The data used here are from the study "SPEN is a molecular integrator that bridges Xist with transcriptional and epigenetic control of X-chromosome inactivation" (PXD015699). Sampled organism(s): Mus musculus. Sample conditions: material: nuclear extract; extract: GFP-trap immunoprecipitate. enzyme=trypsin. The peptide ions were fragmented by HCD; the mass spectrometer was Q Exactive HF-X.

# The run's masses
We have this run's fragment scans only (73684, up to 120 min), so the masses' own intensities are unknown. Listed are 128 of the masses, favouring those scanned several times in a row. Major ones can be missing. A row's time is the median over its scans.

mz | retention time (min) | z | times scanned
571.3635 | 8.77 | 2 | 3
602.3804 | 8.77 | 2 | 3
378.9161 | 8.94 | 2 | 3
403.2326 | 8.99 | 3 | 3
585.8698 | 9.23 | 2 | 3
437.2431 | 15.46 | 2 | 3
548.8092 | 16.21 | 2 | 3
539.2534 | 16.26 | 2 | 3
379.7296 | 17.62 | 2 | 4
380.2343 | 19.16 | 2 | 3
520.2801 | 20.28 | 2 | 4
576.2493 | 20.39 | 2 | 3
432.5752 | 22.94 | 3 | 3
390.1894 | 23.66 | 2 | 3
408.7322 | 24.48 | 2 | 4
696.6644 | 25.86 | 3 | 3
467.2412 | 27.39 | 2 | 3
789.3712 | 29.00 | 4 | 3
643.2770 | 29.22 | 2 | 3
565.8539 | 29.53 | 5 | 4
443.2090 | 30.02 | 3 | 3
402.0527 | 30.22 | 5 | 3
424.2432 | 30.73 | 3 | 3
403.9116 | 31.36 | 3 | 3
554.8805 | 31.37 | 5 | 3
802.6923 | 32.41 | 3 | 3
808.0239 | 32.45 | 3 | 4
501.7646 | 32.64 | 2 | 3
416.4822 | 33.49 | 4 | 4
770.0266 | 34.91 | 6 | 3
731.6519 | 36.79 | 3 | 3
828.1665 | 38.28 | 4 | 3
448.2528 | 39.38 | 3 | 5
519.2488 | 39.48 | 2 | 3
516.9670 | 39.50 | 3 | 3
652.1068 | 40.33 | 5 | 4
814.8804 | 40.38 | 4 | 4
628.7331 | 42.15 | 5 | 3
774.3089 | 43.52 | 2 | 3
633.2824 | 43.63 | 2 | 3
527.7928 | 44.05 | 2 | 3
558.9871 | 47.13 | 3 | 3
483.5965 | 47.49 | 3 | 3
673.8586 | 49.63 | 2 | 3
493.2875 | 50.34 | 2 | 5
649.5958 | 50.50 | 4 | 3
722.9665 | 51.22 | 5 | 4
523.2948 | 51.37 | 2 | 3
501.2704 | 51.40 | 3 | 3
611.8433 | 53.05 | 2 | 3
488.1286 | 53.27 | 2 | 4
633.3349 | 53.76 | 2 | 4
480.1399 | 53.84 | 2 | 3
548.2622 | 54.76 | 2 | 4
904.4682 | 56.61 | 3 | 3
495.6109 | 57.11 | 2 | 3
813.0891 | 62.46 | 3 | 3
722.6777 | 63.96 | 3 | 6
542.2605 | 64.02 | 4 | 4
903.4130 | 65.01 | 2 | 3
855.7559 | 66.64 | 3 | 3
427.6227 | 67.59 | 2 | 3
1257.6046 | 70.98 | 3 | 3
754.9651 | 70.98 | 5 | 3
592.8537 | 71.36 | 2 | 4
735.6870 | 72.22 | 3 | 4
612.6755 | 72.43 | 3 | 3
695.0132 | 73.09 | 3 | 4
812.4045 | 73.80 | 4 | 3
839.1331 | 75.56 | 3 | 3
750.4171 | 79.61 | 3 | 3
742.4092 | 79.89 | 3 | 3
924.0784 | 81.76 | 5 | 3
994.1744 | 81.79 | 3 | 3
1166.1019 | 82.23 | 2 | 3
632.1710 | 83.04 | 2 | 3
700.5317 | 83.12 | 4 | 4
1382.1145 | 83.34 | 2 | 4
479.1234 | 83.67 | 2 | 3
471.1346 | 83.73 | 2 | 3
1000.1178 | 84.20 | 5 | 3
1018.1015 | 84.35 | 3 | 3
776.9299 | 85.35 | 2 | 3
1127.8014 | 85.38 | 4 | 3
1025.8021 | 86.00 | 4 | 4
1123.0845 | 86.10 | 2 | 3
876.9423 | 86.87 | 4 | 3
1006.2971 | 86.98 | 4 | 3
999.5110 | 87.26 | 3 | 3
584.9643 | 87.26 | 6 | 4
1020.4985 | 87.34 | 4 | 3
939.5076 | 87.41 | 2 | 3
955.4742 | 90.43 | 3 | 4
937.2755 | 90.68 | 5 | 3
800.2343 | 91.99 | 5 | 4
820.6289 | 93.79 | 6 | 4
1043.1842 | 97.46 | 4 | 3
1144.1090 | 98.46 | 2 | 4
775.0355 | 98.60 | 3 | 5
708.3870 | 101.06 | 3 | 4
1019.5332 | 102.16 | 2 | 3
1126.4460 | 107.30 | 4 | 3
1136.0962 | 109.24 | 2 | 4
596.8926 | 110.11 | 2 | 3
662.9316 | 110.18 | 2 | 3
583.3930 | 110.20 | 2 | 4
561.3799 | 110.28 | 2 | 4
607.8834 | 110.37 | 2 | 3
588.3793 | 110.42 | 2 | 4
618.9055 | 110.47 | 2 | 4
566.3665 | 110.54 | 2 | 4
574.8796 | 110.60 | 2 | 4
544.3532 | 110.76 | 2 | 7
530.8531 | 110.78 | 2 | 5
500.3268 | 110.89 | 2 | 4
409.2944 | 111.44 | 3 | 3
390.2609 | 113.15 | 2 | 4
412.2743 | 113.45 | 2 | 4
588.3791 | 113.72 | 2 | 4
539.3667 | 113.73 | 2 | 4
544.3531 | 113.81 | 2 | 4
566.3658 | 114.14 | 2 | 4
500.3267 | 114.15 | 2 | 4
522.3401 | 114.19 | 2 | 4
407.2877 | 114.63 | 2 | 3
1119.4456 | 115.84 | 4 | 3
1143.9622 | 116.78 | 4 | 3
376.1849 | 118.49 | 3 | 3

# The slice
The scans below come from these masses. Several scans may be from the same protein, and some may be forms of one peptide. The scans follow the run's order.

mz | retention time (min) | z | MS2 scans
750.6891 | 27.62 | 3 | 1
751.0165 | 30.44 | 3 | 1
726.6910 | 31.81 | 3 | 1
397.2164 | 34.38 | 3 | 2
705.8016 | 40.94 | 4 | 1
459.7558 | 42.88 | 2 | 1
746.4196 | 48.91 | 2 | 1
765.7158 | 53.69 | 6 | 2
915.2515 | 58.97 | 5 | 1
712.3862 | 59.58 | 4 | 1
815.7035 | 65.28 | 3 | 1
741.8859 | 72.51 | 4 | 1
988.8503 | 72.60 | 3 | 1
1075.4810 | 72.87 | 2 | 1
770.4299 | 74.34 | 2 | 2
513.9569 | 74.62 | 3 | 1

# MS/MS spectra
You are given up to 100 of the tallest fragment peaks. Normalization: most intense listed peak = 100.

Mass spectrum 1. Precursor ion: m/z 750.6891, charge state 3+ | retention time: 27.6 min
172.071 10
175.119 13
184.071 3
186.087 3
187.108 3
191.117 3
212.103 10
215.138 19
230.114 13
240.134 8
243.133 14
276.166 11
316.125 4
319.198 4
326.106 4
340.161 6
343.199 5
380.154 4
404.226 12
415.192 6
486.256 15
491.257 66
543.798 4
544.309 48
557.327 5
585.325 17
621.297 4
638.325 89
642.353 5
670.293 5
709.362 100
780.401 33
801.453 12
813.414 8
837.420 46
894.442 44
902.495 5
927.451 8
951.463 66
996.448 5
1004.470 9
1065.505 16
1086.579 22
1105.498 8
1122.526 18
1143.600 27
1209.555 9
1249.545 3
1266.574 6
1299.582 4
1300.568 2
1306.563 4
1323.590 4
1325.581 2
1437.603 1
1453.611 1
Best match: IEKDVGGNNGGSGNGGGAAFSQTR
ID confidence: 99%
Protein: Transcription factor Sp1 (Sp1, O89090)
Ions assigned:
* 709.362 = y6
* 638.325 = y5
* 491.257 = y4
* 951.463 = y10
* 837.420 = y8
* 894.442 = y9
* 780.401 = y7
* 215.138 = a2
* 1122.526 = y12
* 585.325 = b5
* 1065.505 = y11
* 486.256 = b4
* 243.133 = b2
* 230.114 = internal-QT
* 175.119 = y1
* 404.226 = y3
* 276.166 = y2
* 212.103 = internal-QT-H2O
* 172.071 = internal-GN
* 1209.555 = y13
* 1004.470 = y22²⁺
* 1105.498 = y12-NH3
* 813.414 = b8
* 927.451 = b9
* 1266.574 = y14
* 343.199 = internal-KDV
* 557.327 = a5
* 670.293 = b15-NH3²⁺
* 316.125 = internal-NGGS
* 621.297 = y5-NH3
* 1299.582 = b14
* 1249.545 = y14-NH3
* 186.087 = internal-GGA

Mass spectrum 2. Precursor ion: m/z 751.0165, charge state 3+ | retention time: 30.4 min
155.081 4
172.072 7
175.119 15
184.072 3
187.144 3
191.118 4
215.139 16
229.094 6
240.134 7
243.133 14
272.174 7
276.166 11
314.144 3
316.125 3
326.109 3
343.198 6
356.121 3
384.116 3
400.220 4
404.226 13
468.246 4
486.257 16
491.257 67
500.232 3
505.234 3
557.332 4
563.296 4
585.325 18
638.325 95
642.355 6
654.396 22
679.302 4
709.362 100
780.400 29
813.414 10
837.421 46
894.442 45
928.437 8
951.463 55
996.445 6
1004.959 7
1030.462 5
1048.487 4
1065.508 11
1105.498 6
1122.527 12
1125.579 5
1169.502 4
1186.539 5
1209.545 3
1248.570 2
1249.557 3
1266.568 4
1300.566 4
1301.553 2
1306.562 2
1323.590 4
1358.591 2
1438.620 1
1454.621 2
Compared with scan 1, the neutral mass is about 0.98 Da heavier. Shared peaks include that scan's y7, y8, y9, y10, y11, y12, y13 and y14. Moved by the same mass, divided by the ion's charge: that scan's b9 to 928.437, b14 to 1300.566, y22²⁺ to 1004.959.
Best match: IEKDVGGNN(deam)GGSGNGGGAAFSQTR
ID confidence: 98%
Protein: Transcription factor Sp1 (Sp1, O89090)
Ions assigned:
* 709.362 = y6
* 638.325 = y5
* 491.257 = y4
* 951.463 = y10
* 837.421 = y8
* 894.442 = y9
* 780.400 = y7
* 585.325 = b5
* 486.257 = b4
* 215.139 = a2
* 175.119 = y1
* 243.133 = b2
* 404.226 = y3
* 1122.527 = y12
* 276.166 = y2
* 1065.508 = y11
* 813.414 = b8
* 928.437 = b9
* 172.072 = internal-GN
* 1004.959 = y22²⁺
* 996.445 = y22-NH3²⁺
* 1105.498 = y12-NH3
* 229.094 = internal-GGN
* 343.198 = internal-KDV
* 1186.539 = b13
* 1030.462 = b23-NH3²⁺
* 679.302 = b15²⁺
* 400.220 = internal-KDVG
* 557.332 = a5
* 1048.487 = y11-NH3
* 1323.590 = y15
* 468.246 = b4-H2O
* 1266.568 = y14
* 1300.566 = b14
* 1169.502 = b13-NH3
* 1209.545 = y13
* 1249.557 = y14-NH3
* 316.125 = internal-GSGN
* 1306.562 = y15-NH3
* 1248.570 = y14-H2O
* 1454.621 = b17-NH3
* 1438.620 = y16

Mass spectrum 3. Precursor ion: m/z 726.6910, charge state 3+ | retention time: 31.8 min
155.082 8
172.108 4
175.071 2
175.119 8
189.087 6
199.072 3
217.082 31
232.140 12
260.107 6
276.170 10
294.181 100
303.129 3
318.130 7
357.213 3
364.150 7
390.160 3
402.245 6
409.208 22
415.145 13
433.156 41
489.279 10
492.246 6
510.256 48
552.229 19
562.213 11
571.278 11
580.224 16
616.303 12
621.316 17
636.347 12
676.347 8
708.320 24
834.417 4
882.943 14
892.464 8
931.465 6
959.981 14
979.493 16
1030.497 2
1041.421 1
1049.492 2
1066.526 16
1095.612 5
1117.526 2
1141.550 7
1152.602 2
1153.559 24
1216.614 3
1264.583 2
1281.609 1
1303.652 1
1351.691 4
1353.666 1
Best match: MQGPPSQTPLPGPHHPDQTR
ID confidence: 90%
Protein: E3 ubiquitin-protein ligase Hakai (Cbll1, Q9JIY2)
Ions assigned:
* 708.320 = b7-H2O
* 621.316 = y17³⁺
* 959.981 = y18²⁺
* 882.943 = y16²⁺
* 616.303 = y5
* 571.278 = y10²⁺
* 276.170 = y2
* 175.119 = y1
* 676.347 = y12²⁺
* 1141.550 = y10
* 931.465 = y17²⁺
* 260.107 = b2
* 834.417 = y15²⁺
* 1351.691 = y12
* 1117.526 = b11-NH3

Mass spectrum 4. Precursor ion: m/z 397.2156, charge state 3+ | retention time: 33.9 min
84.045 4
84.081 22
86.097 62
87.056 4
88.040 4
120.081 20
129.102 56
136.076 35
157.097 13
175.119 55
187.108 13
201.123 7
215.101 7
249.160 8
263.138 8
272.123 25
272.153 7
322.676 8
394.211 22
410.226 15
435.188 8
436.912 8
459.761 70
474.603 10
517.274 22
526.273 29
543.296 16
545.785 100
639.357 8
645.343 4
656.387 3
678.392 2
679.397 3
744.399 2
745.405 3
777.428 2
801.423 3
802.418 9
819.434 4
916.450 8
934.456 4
Best match: VGDVYIPRDR
ID confidence: 99%
Protein: Serine/arginine-rich splicing factor 2 (Srsf2, Q62093)
Ions assigned:
* 545.785 = y9²⁺
* 459.761 = y7²⁺
* 86.097 = imm(L/I)
* 129.102 = a2
* 175.119 = y1
* 136.076 = imm(Y)
* 526.273 = y4-NH3
* 272.123 = b3
* 517.274 = y8²⁺
* 543.296 = y4
* 410.226 = y6²⁺
* 157.097 = b2
* 187.108 = internal-DV-CO
* 802.418 = y6-NH3
* 263.138 = internal-VY
* 639.357 = y5-NH3
* 435.188 = internal-GDVY
* 215.101 = internal-DV
* 272.153 = y4²⁺
* 88.040 = imm(D)
* 656.387 = y5
* 744.399 = b7

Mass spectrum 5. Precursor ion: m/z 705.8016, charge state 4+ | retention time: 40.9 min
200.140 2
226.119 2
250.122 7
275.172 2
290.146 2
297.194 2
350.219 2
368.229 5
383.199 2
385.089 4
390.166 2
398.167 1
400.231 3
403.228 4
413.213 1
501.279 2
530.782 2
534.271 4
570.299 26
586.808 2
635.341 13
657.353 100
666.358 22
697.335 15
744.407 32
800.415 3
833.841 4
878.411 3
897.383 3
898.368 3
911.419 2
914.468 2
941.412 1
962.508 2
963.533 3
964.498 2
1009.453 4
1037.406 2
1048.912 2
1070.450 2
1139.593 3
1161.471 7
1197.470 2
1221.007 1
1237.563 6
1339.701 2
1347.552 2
Best match: MPAKAPQGDEEGFDYNEEQRYDCK
ID confidence: 90%
Protein: E3 ubiquitin-protein ligase Hakai (Cbll1, Q9JIY2)
Ions assigned:
* 250.122 = y2
* 1161.471 = y19²⁺
* 833.841 = y13²⁺
* 878.411 = b9-H2O
* 898.368 = y14²⁺
* 1048.912 = y17²⁺
* 1347.552 = y10
* 1070.450 = y8
* 941.412 = y7

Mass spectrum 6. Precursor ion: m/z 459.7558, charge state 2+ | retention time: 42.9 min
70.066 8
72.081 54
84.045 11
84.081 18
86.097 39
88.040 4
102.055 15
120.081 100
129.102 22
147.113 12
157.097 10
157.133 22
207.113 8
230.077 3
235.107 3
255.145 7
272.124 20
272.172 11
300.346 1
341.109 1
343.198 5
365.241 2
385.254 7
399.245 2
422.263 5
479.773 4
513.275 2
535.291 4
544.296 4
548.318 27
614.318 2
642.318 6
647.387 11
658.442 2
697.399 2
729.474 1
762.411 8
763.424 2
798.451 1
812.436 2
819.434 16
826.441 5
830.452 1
Relative to scan 4, this peptide measures about 271.13 Da lighter. The peaks in common include scan 4's b2 and b3. Moved by the same mass: scan 4's y4 to 272.172 (y2 here), y5 to 385.254 (y3 here).
Best match: VGDVYIPR
ID confidence: 99%
Protein: Serine/arginine-rich splicing factor 2 (Srsf2, Q62093)
Ions assigned:
* 72.081 = imm(V)
* 86.097 = imm(L/I)
* 548.318 = y4
* 129.102 = a2
* 272.124 = b3
* 819.434 = y7
* 647.387 = y5
* 272.172 = y2
* 157.097 = b2
* 762.411 = y6
* 70.066 = imm(P)
* 385.254 = y3
* 255.145 = y2-NH3
* 88.040 = imm(D)

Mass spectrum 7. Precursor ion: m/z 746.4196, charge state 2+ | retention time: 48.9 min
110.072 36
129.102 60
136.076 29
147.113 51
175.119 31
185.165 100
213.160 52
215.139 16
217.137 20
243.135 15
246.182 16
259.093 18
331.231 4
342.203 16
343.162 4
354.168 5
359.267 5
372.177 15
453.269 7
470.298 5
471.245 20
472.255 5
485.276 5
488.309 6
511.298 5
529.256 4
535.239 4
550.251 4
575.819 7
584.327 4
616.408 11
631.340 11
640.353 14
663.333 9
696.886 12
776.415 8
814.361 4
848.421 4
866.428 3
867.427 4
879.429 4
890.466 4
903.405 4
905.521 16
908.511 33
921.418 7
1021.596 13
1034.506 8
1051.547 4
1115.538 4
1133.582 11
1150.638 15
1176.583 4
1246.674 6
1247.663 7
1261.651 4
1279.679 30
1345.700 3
Best match: VIEEIYEKEIVK
ID confidence: 99%
Protein: RNA helicase aquarius (Aqr, Q8CFQ3)
Ions assigned:
* 185.165 = a2
* 129.102 = y1-H2O
* 213.160 = b2
* 147.113 = y1
* 908.511 = y7
* 1279.679 = y10
* 136.076 = imm(Y)
* 471.245 = b4
* 259.093 = internal-EE
* 342.203 = b3
* 246.182 = y2
* 215.139 = internal-IE-CO
* 372.177 = internal-IEE
* 1150.638 = y9
* 243.135 = internal-IE
* 1021.596 = y8
* 696.886 = y11²⁺
* 1133.582 = b9
* 631.340 = y10-H2O²⁺
* 616.408 = y5
* 575.819 = y9²⁺
* 488.309 = y4
* 511.298 = y8²⁺
* 359.267 = y3
* 470.298 = y4-H2O
* 354.168 = internal-IEE-H2O
* 584.327 = b5
* 550.251 = internal-YEKE
* 535.239 = internal-EEIY

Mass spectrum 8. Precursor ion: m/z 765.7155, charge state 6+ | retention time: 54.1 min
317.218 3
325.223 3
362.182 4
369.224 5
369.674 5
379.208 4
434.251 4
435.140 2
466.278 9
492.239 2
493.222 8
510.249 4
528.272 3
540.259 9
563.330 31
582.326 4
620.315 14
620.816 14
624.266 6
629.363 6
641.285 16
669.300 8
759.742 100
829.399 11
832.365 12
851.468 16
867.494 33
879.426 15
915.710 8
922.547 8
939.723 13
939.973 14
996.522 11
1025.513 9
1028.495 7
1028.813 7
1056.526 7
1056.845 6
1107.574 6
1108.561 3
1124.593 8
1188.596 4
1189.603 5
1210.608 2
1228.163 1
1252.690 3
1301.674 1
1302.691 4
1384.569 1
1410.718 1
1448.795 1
Best match: QHIMMPPPPLQHVPHEHYNQPHEDIRAPPAELSMAPPPPR
ID confidence: 60%
Protein: E3 ubiquitin-protein ligase Hakai (Cbll1, Q9JIY2), if the peptide is right
Ions assigned:
* 563.330 = y5
* 641.285 = b5
* 466.278 = y4
* 493.222 = b4-NH3
* 1028.495 = y27³⁺
* 624.266 = b5-NH3
* 369.674 = b6²⁺
* 369.224 = y3
* 362.182 = b3-NH3
* 379.208 = b3
* 510.249 = b4
* 492.239 = b4-H2O
* 1210.608 = y22²⁺

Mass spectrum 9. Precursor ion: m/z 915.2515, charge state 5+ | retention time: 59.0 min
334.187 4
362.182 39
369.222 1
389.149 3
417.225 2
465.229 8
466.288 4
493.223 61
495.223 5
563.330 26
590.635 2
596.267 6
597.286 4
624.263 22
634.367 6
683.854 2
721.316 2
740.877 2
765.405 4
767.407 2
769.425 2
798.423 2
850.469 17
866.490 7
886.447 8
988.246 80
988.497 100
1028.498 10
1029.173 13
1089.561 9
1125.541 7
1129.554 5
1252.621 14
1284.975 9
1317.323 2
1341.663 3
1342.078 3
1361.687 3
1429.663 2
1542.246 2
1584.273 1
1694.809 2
Best match: (pyro)-QHIMMPPPPLQHVPHEHYNQPHEDIRAPPAELSMAPPPPR
ID confidence: 90%
Protein: E3 ubiquitin-protein ligase Hakai (Cbll1, Q9JIY2)
Ions assigned:
* 493.223 = b4
* 362.182 = b3
* 563.330 = y5
* 624.263 = b5
* 850.469 = y16²⁺
* 1028.498 = y27³⁺
* 1089.561 = y20²⁺
* 465.229 = a4
* 596.267 = a5
* 634.367 = y6
* 495.223 = internal-HEDI
* 334.187 = a3
* 765.405 = y7
* 1542.246 = y27²⁺
* 721.316 = b6
* 369.222 = y3

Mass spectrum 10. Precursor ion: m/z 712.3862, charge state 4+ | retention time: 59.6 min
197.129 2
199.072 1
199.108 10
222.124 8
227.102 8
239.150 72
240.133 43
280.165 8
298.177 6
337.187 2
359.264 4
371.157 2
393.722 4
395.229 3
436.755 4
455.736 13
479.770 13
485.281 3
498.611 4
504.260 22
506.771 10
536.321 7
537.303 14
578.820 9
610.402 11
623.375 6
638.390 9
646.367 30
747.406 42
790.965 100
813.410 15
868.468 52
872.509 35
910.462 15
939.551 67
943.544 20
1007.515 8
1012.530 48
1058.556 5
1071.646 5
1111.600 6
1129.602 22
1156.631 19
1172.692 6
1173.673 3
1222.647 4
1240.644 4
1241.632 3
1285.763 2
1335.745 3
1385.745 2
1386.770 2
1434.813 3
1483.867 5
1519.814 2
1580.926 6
Best match: AGKPVTRASLEN(deam)VHPPIAPPPTDIPDR
ID confidence: 30%
Lower-ranked matches: AGKPVTRASLENVHPPIAPPPTDIPDR with an M+1 precursor (prob. 30%); PRPPRPEPPPGLMALEVPEPLGEDKK (prob. 15%)
Protein: E3 ubiquitin-protein ligase Hakai (Cbll1, Q9JIY2), if the peptide is right
Ions assigned under the best match:
* 239.150 = b3-H2O
* 240.133 = b3-NH3
* 504.260 = y9²⁺
* 910.462 = y8
* 813.410 = y7
* 537.303 = b6-NH3
* 455.736 = y8²⁺
* 1007.515 = y9
* 280.165 = internal-PVT-H2O
* 536.321 = b6-H2O
* 298.177 = internal-PVT
* 337.187 = b4-NH3
* 1385.745 = y13

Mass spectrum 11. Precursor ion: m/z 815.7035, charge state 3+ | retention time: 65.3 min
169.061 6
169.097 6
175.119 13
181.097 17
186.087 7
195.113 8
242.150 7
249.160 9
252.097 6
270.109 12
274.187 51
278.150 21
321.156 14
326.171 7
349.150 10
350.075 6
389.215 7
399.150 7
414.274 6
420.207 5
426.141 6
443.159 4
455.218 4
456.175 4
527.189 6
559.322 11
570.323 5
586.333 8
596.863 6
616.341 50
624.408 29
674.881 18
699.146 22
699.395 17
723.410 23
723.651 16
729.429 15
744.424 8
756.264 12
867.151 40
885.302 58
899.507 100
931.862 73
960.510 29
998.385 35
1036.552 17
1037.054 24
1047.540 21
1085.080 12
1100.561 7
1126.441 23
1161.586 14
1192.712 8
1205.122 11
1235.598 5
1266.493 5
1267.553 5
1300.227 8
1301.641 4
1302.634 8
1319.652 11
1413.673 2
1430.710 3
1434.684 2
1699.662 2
Best match: (ac)-MDHTDNELQGTNSSGSLGGLDVR
ID confidence: 99%
Protein: E3 ubiquitin-protein ligase Hakai (Cbll1, Q9JIY2)
Ions assigned:
* 885.302 = b7
* 274.187 = y2
* 616.341 = y6
* 998.385 = b8
* 960.510 = y10
* 1126.441 = b9
* 1047.540 = y11
* 729.429 = y7
* 1161.586 = y12
* 175.119 = y1
* 756.264 = b6
* 1319.652 = y14
* 559.322 = y5
* 195.113 = y3²⁺
* 1302.634 = y14-NH3
* 389.215 = y3
* 527.189 = b4
* 426.141 = b3
* 1266.493 = b11-H2O
* 443.159 = b7²⁺
* 1301.641 = y14-H2O
* 1430.710 = y15-NH3
* 1699.662 = b16-NH3

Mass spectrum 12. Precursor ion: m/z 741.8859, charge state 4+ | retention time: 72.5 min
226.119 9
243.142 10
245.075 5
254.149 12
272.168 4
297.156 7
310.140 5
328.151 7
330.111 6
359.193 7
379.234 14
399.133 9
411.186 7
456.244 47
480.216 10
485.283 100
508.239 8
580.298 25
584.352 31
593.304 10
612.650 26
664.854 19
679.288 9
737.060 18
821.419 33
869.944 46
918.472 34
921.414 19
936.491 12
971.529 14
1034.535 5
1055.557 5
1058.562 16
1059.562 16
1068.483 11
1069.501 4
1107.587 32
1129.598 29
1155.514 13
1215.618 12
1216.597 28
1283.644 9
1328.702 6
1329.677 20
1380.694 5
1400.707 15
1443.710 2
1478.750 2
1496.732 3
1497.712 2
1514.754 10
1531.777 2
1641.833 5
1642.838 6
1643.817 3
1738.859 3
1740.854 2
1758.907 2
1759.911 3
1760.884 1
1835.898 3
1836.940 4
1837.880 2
Best match: ASLENVHPPIAPPPTDIPDRFIMPPDK
ID confidence: 90%
Protein: E3 ubiquitin-protein ligase Hakai (Cbll1, Q9JIY2)
Ions assigned:
* 456.244 = y4
* 869.944 = y15²⁺
* 918.472 = y16²⁺
* 821.419 = y14²⁺
* 1107.587 = y20²⁺
* 1129.598 = b11
* 612.650 = y16³⁺
* 580.298 = y15³⁺
* 664.854 = y11²⁺
* 1059.562 = b10+i
* 1058.562 = b10
* 1400.707 = b26-H2O²⁺
* 379.234 = internal-PPIA
* 254.149 = b3-H2O
* 1215.618 = y10
* 480.216 = internal-ENVH
* 508.239 = internal-PPPTD
* 411.186 = internal-PPTD
* 359.193 = y3
* 1642.838 = y14+i
* 1328.702 = y11
* 1641.833 = y14
* 310.140 = internal-PPD

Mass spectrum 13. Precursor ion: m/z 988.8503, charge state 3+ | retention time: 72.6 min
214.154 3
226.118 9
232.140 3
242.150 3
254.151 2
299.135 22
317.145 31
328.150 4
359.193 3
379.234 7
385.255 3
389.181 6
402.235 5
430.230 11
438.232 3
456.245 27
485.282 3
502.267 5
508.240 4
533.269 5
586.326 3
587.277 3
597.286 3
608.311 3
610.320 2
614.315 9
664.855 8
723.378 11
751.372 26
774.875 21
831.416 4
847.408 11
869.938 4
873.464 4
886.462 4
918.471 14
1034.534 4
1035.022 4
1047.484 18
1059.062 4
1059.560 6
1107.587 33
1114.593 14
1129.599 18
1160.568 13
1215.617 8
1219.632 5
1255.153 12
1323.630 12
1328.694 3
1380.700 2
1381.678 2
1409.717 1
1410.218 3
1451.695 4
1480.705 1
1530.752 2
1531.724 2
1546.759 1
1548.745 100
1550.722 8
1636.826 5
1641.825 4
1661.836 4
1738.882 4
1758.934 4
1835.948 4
The same neutral mass as scan 12, in a different charge state and at about the same time. The peaks in common include scan 12's y4, y10, y11, y11²⁺, y14, y15²⁺, y16²⁺ and y20²⁺.
Best match: ASLENVHPPIAPPPTDIPDRFIMPPDK
ID confidence: 99%
Protein: E3 ubiquitin-protein ligase Hakai (Cbll1, Q9JIY2)
Ions assigned:
* 1107.587 = y20²⁺
* 456.245 = y4
* 751.372 = b7
* 1129.599 = b11
* 918.471 = y16²⁺
* 1255.153 = b23²⁺
* 723.378 = a7
* 614.315 = b6
* 664.855 = y11²⁺
* 1215.617 = y10
* 379.234 = internal-PPIA
* 1059.560 = b20²⁺
* 1636.826 = b16
* 502.267 = y8²⁺
* 508.240 = internal-PPPTD
* 1738.882 = y15
* 1641.825 = y14
* 869.938 = y15²⁺
* 1835.948 = y16
* 1059.062 = y19²⁺
* 359.193 = y3
* 1328.694 = y11
* 597.286 = b6-NH3
* 608.311 = y10²⁺
* 587.277 = y5
* 1410.218 = b26²⁺+i
* 438.232 = y4-H2O
* 254.151 = b3-H2O
* 1409.717 = b26²⁺

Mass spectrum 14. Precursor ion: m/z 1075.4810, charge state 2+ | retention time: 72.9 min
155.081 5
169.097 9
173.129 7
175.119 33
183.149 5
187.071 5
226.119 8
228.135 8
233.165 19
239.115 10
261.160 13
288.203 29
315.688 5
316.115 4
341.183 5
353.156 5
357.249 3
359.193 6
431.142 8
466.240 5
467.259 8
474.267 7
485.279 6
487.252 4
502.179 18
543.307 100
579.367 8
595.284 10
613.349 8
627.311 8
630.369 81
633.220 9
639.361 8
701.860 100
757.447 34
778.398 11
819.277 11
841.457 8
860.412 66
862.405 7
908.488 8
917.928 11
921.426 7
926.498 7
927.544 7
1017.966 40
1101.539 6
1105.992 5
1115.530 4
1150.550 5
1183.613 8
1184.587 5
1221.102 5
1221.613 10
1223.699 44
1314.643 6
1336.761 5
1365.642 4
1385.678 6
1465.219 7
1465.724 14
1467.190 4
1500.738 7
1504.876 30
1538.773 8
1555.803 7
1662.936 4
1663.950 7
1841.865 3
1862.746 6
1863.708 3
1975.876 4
Best match: DAEDAMDAMDGAVLDGRELR
ID confidence: 98%
Protein: Serine/arginine-rich splicing factor 2 (Srsf2, Q62093)
Ions assigned:
* 543.307 = y10²⁺
* 701.860 = y13²⁺
* 630.369 = y5
* 860.412 = y16²⁺
* 1017.966 = y19²⁺
* 175.119 = y1
* 288.203 = y2
* 502.179 = b5
* 819.277 = b8
* 917.928 = y17²⁺
* 633.220 = b6
* 841.457 = y7-NH3
* 1183.613 = y11-NH3
* 228.135 = internal-GAV
* 431.142 = b4
* 1862.746 = b18
* 1314.643 = y12-NH3
* 1385.678 = y13-NH3
* 187.071 = b2
* 316.115 = b3
Likely also present: GSITQGTPALPQAGIPTEALVK (2+, m/z 1075.10): b4 359.193, b5 487.252, y7 757.447, b10 926.498, y12 1223.699, y15 1504.876, y17 1662.936

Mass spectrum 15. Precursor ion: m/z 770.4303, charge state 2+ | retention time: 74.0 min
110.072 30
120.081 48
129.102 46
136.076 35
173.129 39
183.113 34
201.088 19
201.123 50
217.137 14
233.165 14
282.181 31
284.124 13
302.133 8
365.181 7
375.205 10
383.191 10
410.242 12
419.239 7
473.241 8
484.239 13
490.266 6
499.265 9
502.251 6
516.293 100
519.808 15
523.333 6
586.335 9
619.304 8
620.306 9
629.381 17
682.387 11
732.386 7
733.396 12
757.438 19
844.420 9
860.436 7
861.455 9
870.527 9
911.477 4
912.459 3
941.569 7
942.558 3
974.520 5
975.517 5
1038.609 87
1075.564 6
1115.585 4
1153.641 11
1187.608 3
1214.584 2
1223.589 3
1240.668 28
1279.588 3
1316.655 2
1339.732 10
Best match: VTVSDPALQIPPFR
ID confidence: 99%
Protein: RNA helicase aquarius (Aqr, Q8CFQ3)
Ions assigned:
* 516.293 = y4
* 1038.609 = y9
* 201.123 = b2
* 120.081 = imm(F)
* 173.129 = a2
* 183.113 = b2-H2O
* 282.181 = b3-H2O
* 1240.668 = y11
* 757.438 = y6
* 629.381 = y5
* 519.808 = y9²⁺
* 484.239 = b5-H2O
* 284.124 = internal-DPA
* 410.242 = internal-PALQ
* 1153.641 = y10
* 1339.732 = y12
* 870.527 = y7
* 499.265 = y4-NH3
* 302.133 = internal-VSD
* 941.569 = y8
* 419.239 = y3
* 502.251 = b5
* 911.477 = b9

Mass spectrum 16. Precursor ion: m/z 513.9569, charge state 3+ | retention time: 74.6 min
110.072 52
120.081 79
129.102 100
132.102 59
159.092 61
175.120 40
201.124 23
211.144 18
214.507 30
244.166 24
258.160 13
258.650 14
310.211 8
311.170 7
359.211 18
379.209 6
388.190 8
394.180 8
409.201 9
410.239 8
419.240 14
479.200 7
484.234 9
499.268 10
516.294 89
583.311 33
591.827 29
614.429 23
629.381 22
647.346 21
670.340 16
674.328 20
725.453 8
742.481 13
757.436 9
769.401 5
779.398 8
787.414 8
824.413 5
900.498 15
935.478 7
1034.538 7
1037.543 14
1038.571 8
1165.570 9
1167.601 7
Same neutral mass as scan 15, in a different charge state. Recurring here: that scan's b2, y3, y4, y5 and y6.
Best match: VTVSDPALQIPPFR
ID confidence: 99%
Protein: RNA helicase aquarius (Aqr, Q8CFQ3)
Ions assigned:
* 516.294 = y4
* 120.081 = imm(F)
* 175.120 = y1
* 201.124 = b2
* 629.381 = y5
* 670.340 = b7
* 258.650 = y4²⁺
* 419.240 = y3
* 499.268 = y4-NH3
* 757.436 = y6
* 410.239 = internal-PALQ

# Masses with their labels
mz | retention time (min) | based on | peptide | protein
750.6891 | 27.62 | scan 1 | IEKDVGGNNGGSGNGGGAAFSQTR | Sp1
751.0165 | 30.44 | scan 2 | IEKDVGGNN(deam)GGSGNGGGAAFSQTR | Sp1
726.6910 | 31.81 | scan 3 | MQGPPSQTPLPGPHHPDQTR | Cbll1
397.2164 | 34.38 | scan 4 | VGDVYIPRDR | Srsf2
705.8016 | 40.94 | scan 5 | MPAKAPQGDEEGFDYNEEQRYDCK | Cbll1
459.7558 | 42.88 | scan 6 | VGDVYIPR | Srsf2
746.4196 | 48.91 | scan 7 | VIEEIYEKEIVK | Aqr
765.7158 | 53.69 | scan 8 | QHIMMPPPPLQHVPHEHYNQPHEDIRAPPAELSMAPPPPR (uncertain) | Cbll1, if the peptide is right
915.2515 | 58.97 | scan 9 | (pyro)-QHIMMPPPPLQHVPHEHYNQPHEDIRAPPAELSMAPPPPR | Cbll1
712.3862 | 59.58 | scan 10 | AGKPVTRASLEN(deam)VHPPIAPPPTDIPDR (only a guess) | Cbll1, if the peptide is right
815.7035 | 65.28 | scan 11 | (ac)-MDHTDNELQGTNSSGSLGGLDVR | Cbll1
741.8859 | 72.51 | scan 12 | ASLENVHPPIAPPPTDIPDRFIMPPDK | Cbll1
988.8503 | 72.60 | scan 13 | ASLENVHPPIAPPPTDIPDRFIMPPDK | Cbll1
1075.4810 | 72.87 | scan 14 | DAEDAMDAMDGAVLDGRELR | Srsf2
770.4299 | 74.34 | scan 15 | VTVSDPALQIPPFR | Aqr
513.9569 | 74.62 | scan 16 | VTVSDPALQIPPFR | Aqr

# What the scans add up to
- Scans 3, 5, 9, 11, 12 and 13: 5 peptides of E3 ubiquitin-protein ligase Hakai (Cbll1, Q9JIY2). These scans cover residues 1-23, 51-74, 200-226, 236-275 and 466-485 of its 491 residues. Scans 8 and 10 may belong here too.
- Scans 4, 6 and 14: 3 peptides of Serine/arginine-rich splicing factor 2 (Srsf2, Q62093). These scans cover residues 40-49 and 67-86 of its 221 residues.
- Scans 7, 15 and 16: 2 peptides of RNA helicase aquarius (Aqr, Q8CFQ3). These scans cover residues 45-56 and 735-748 of its 1481 residues.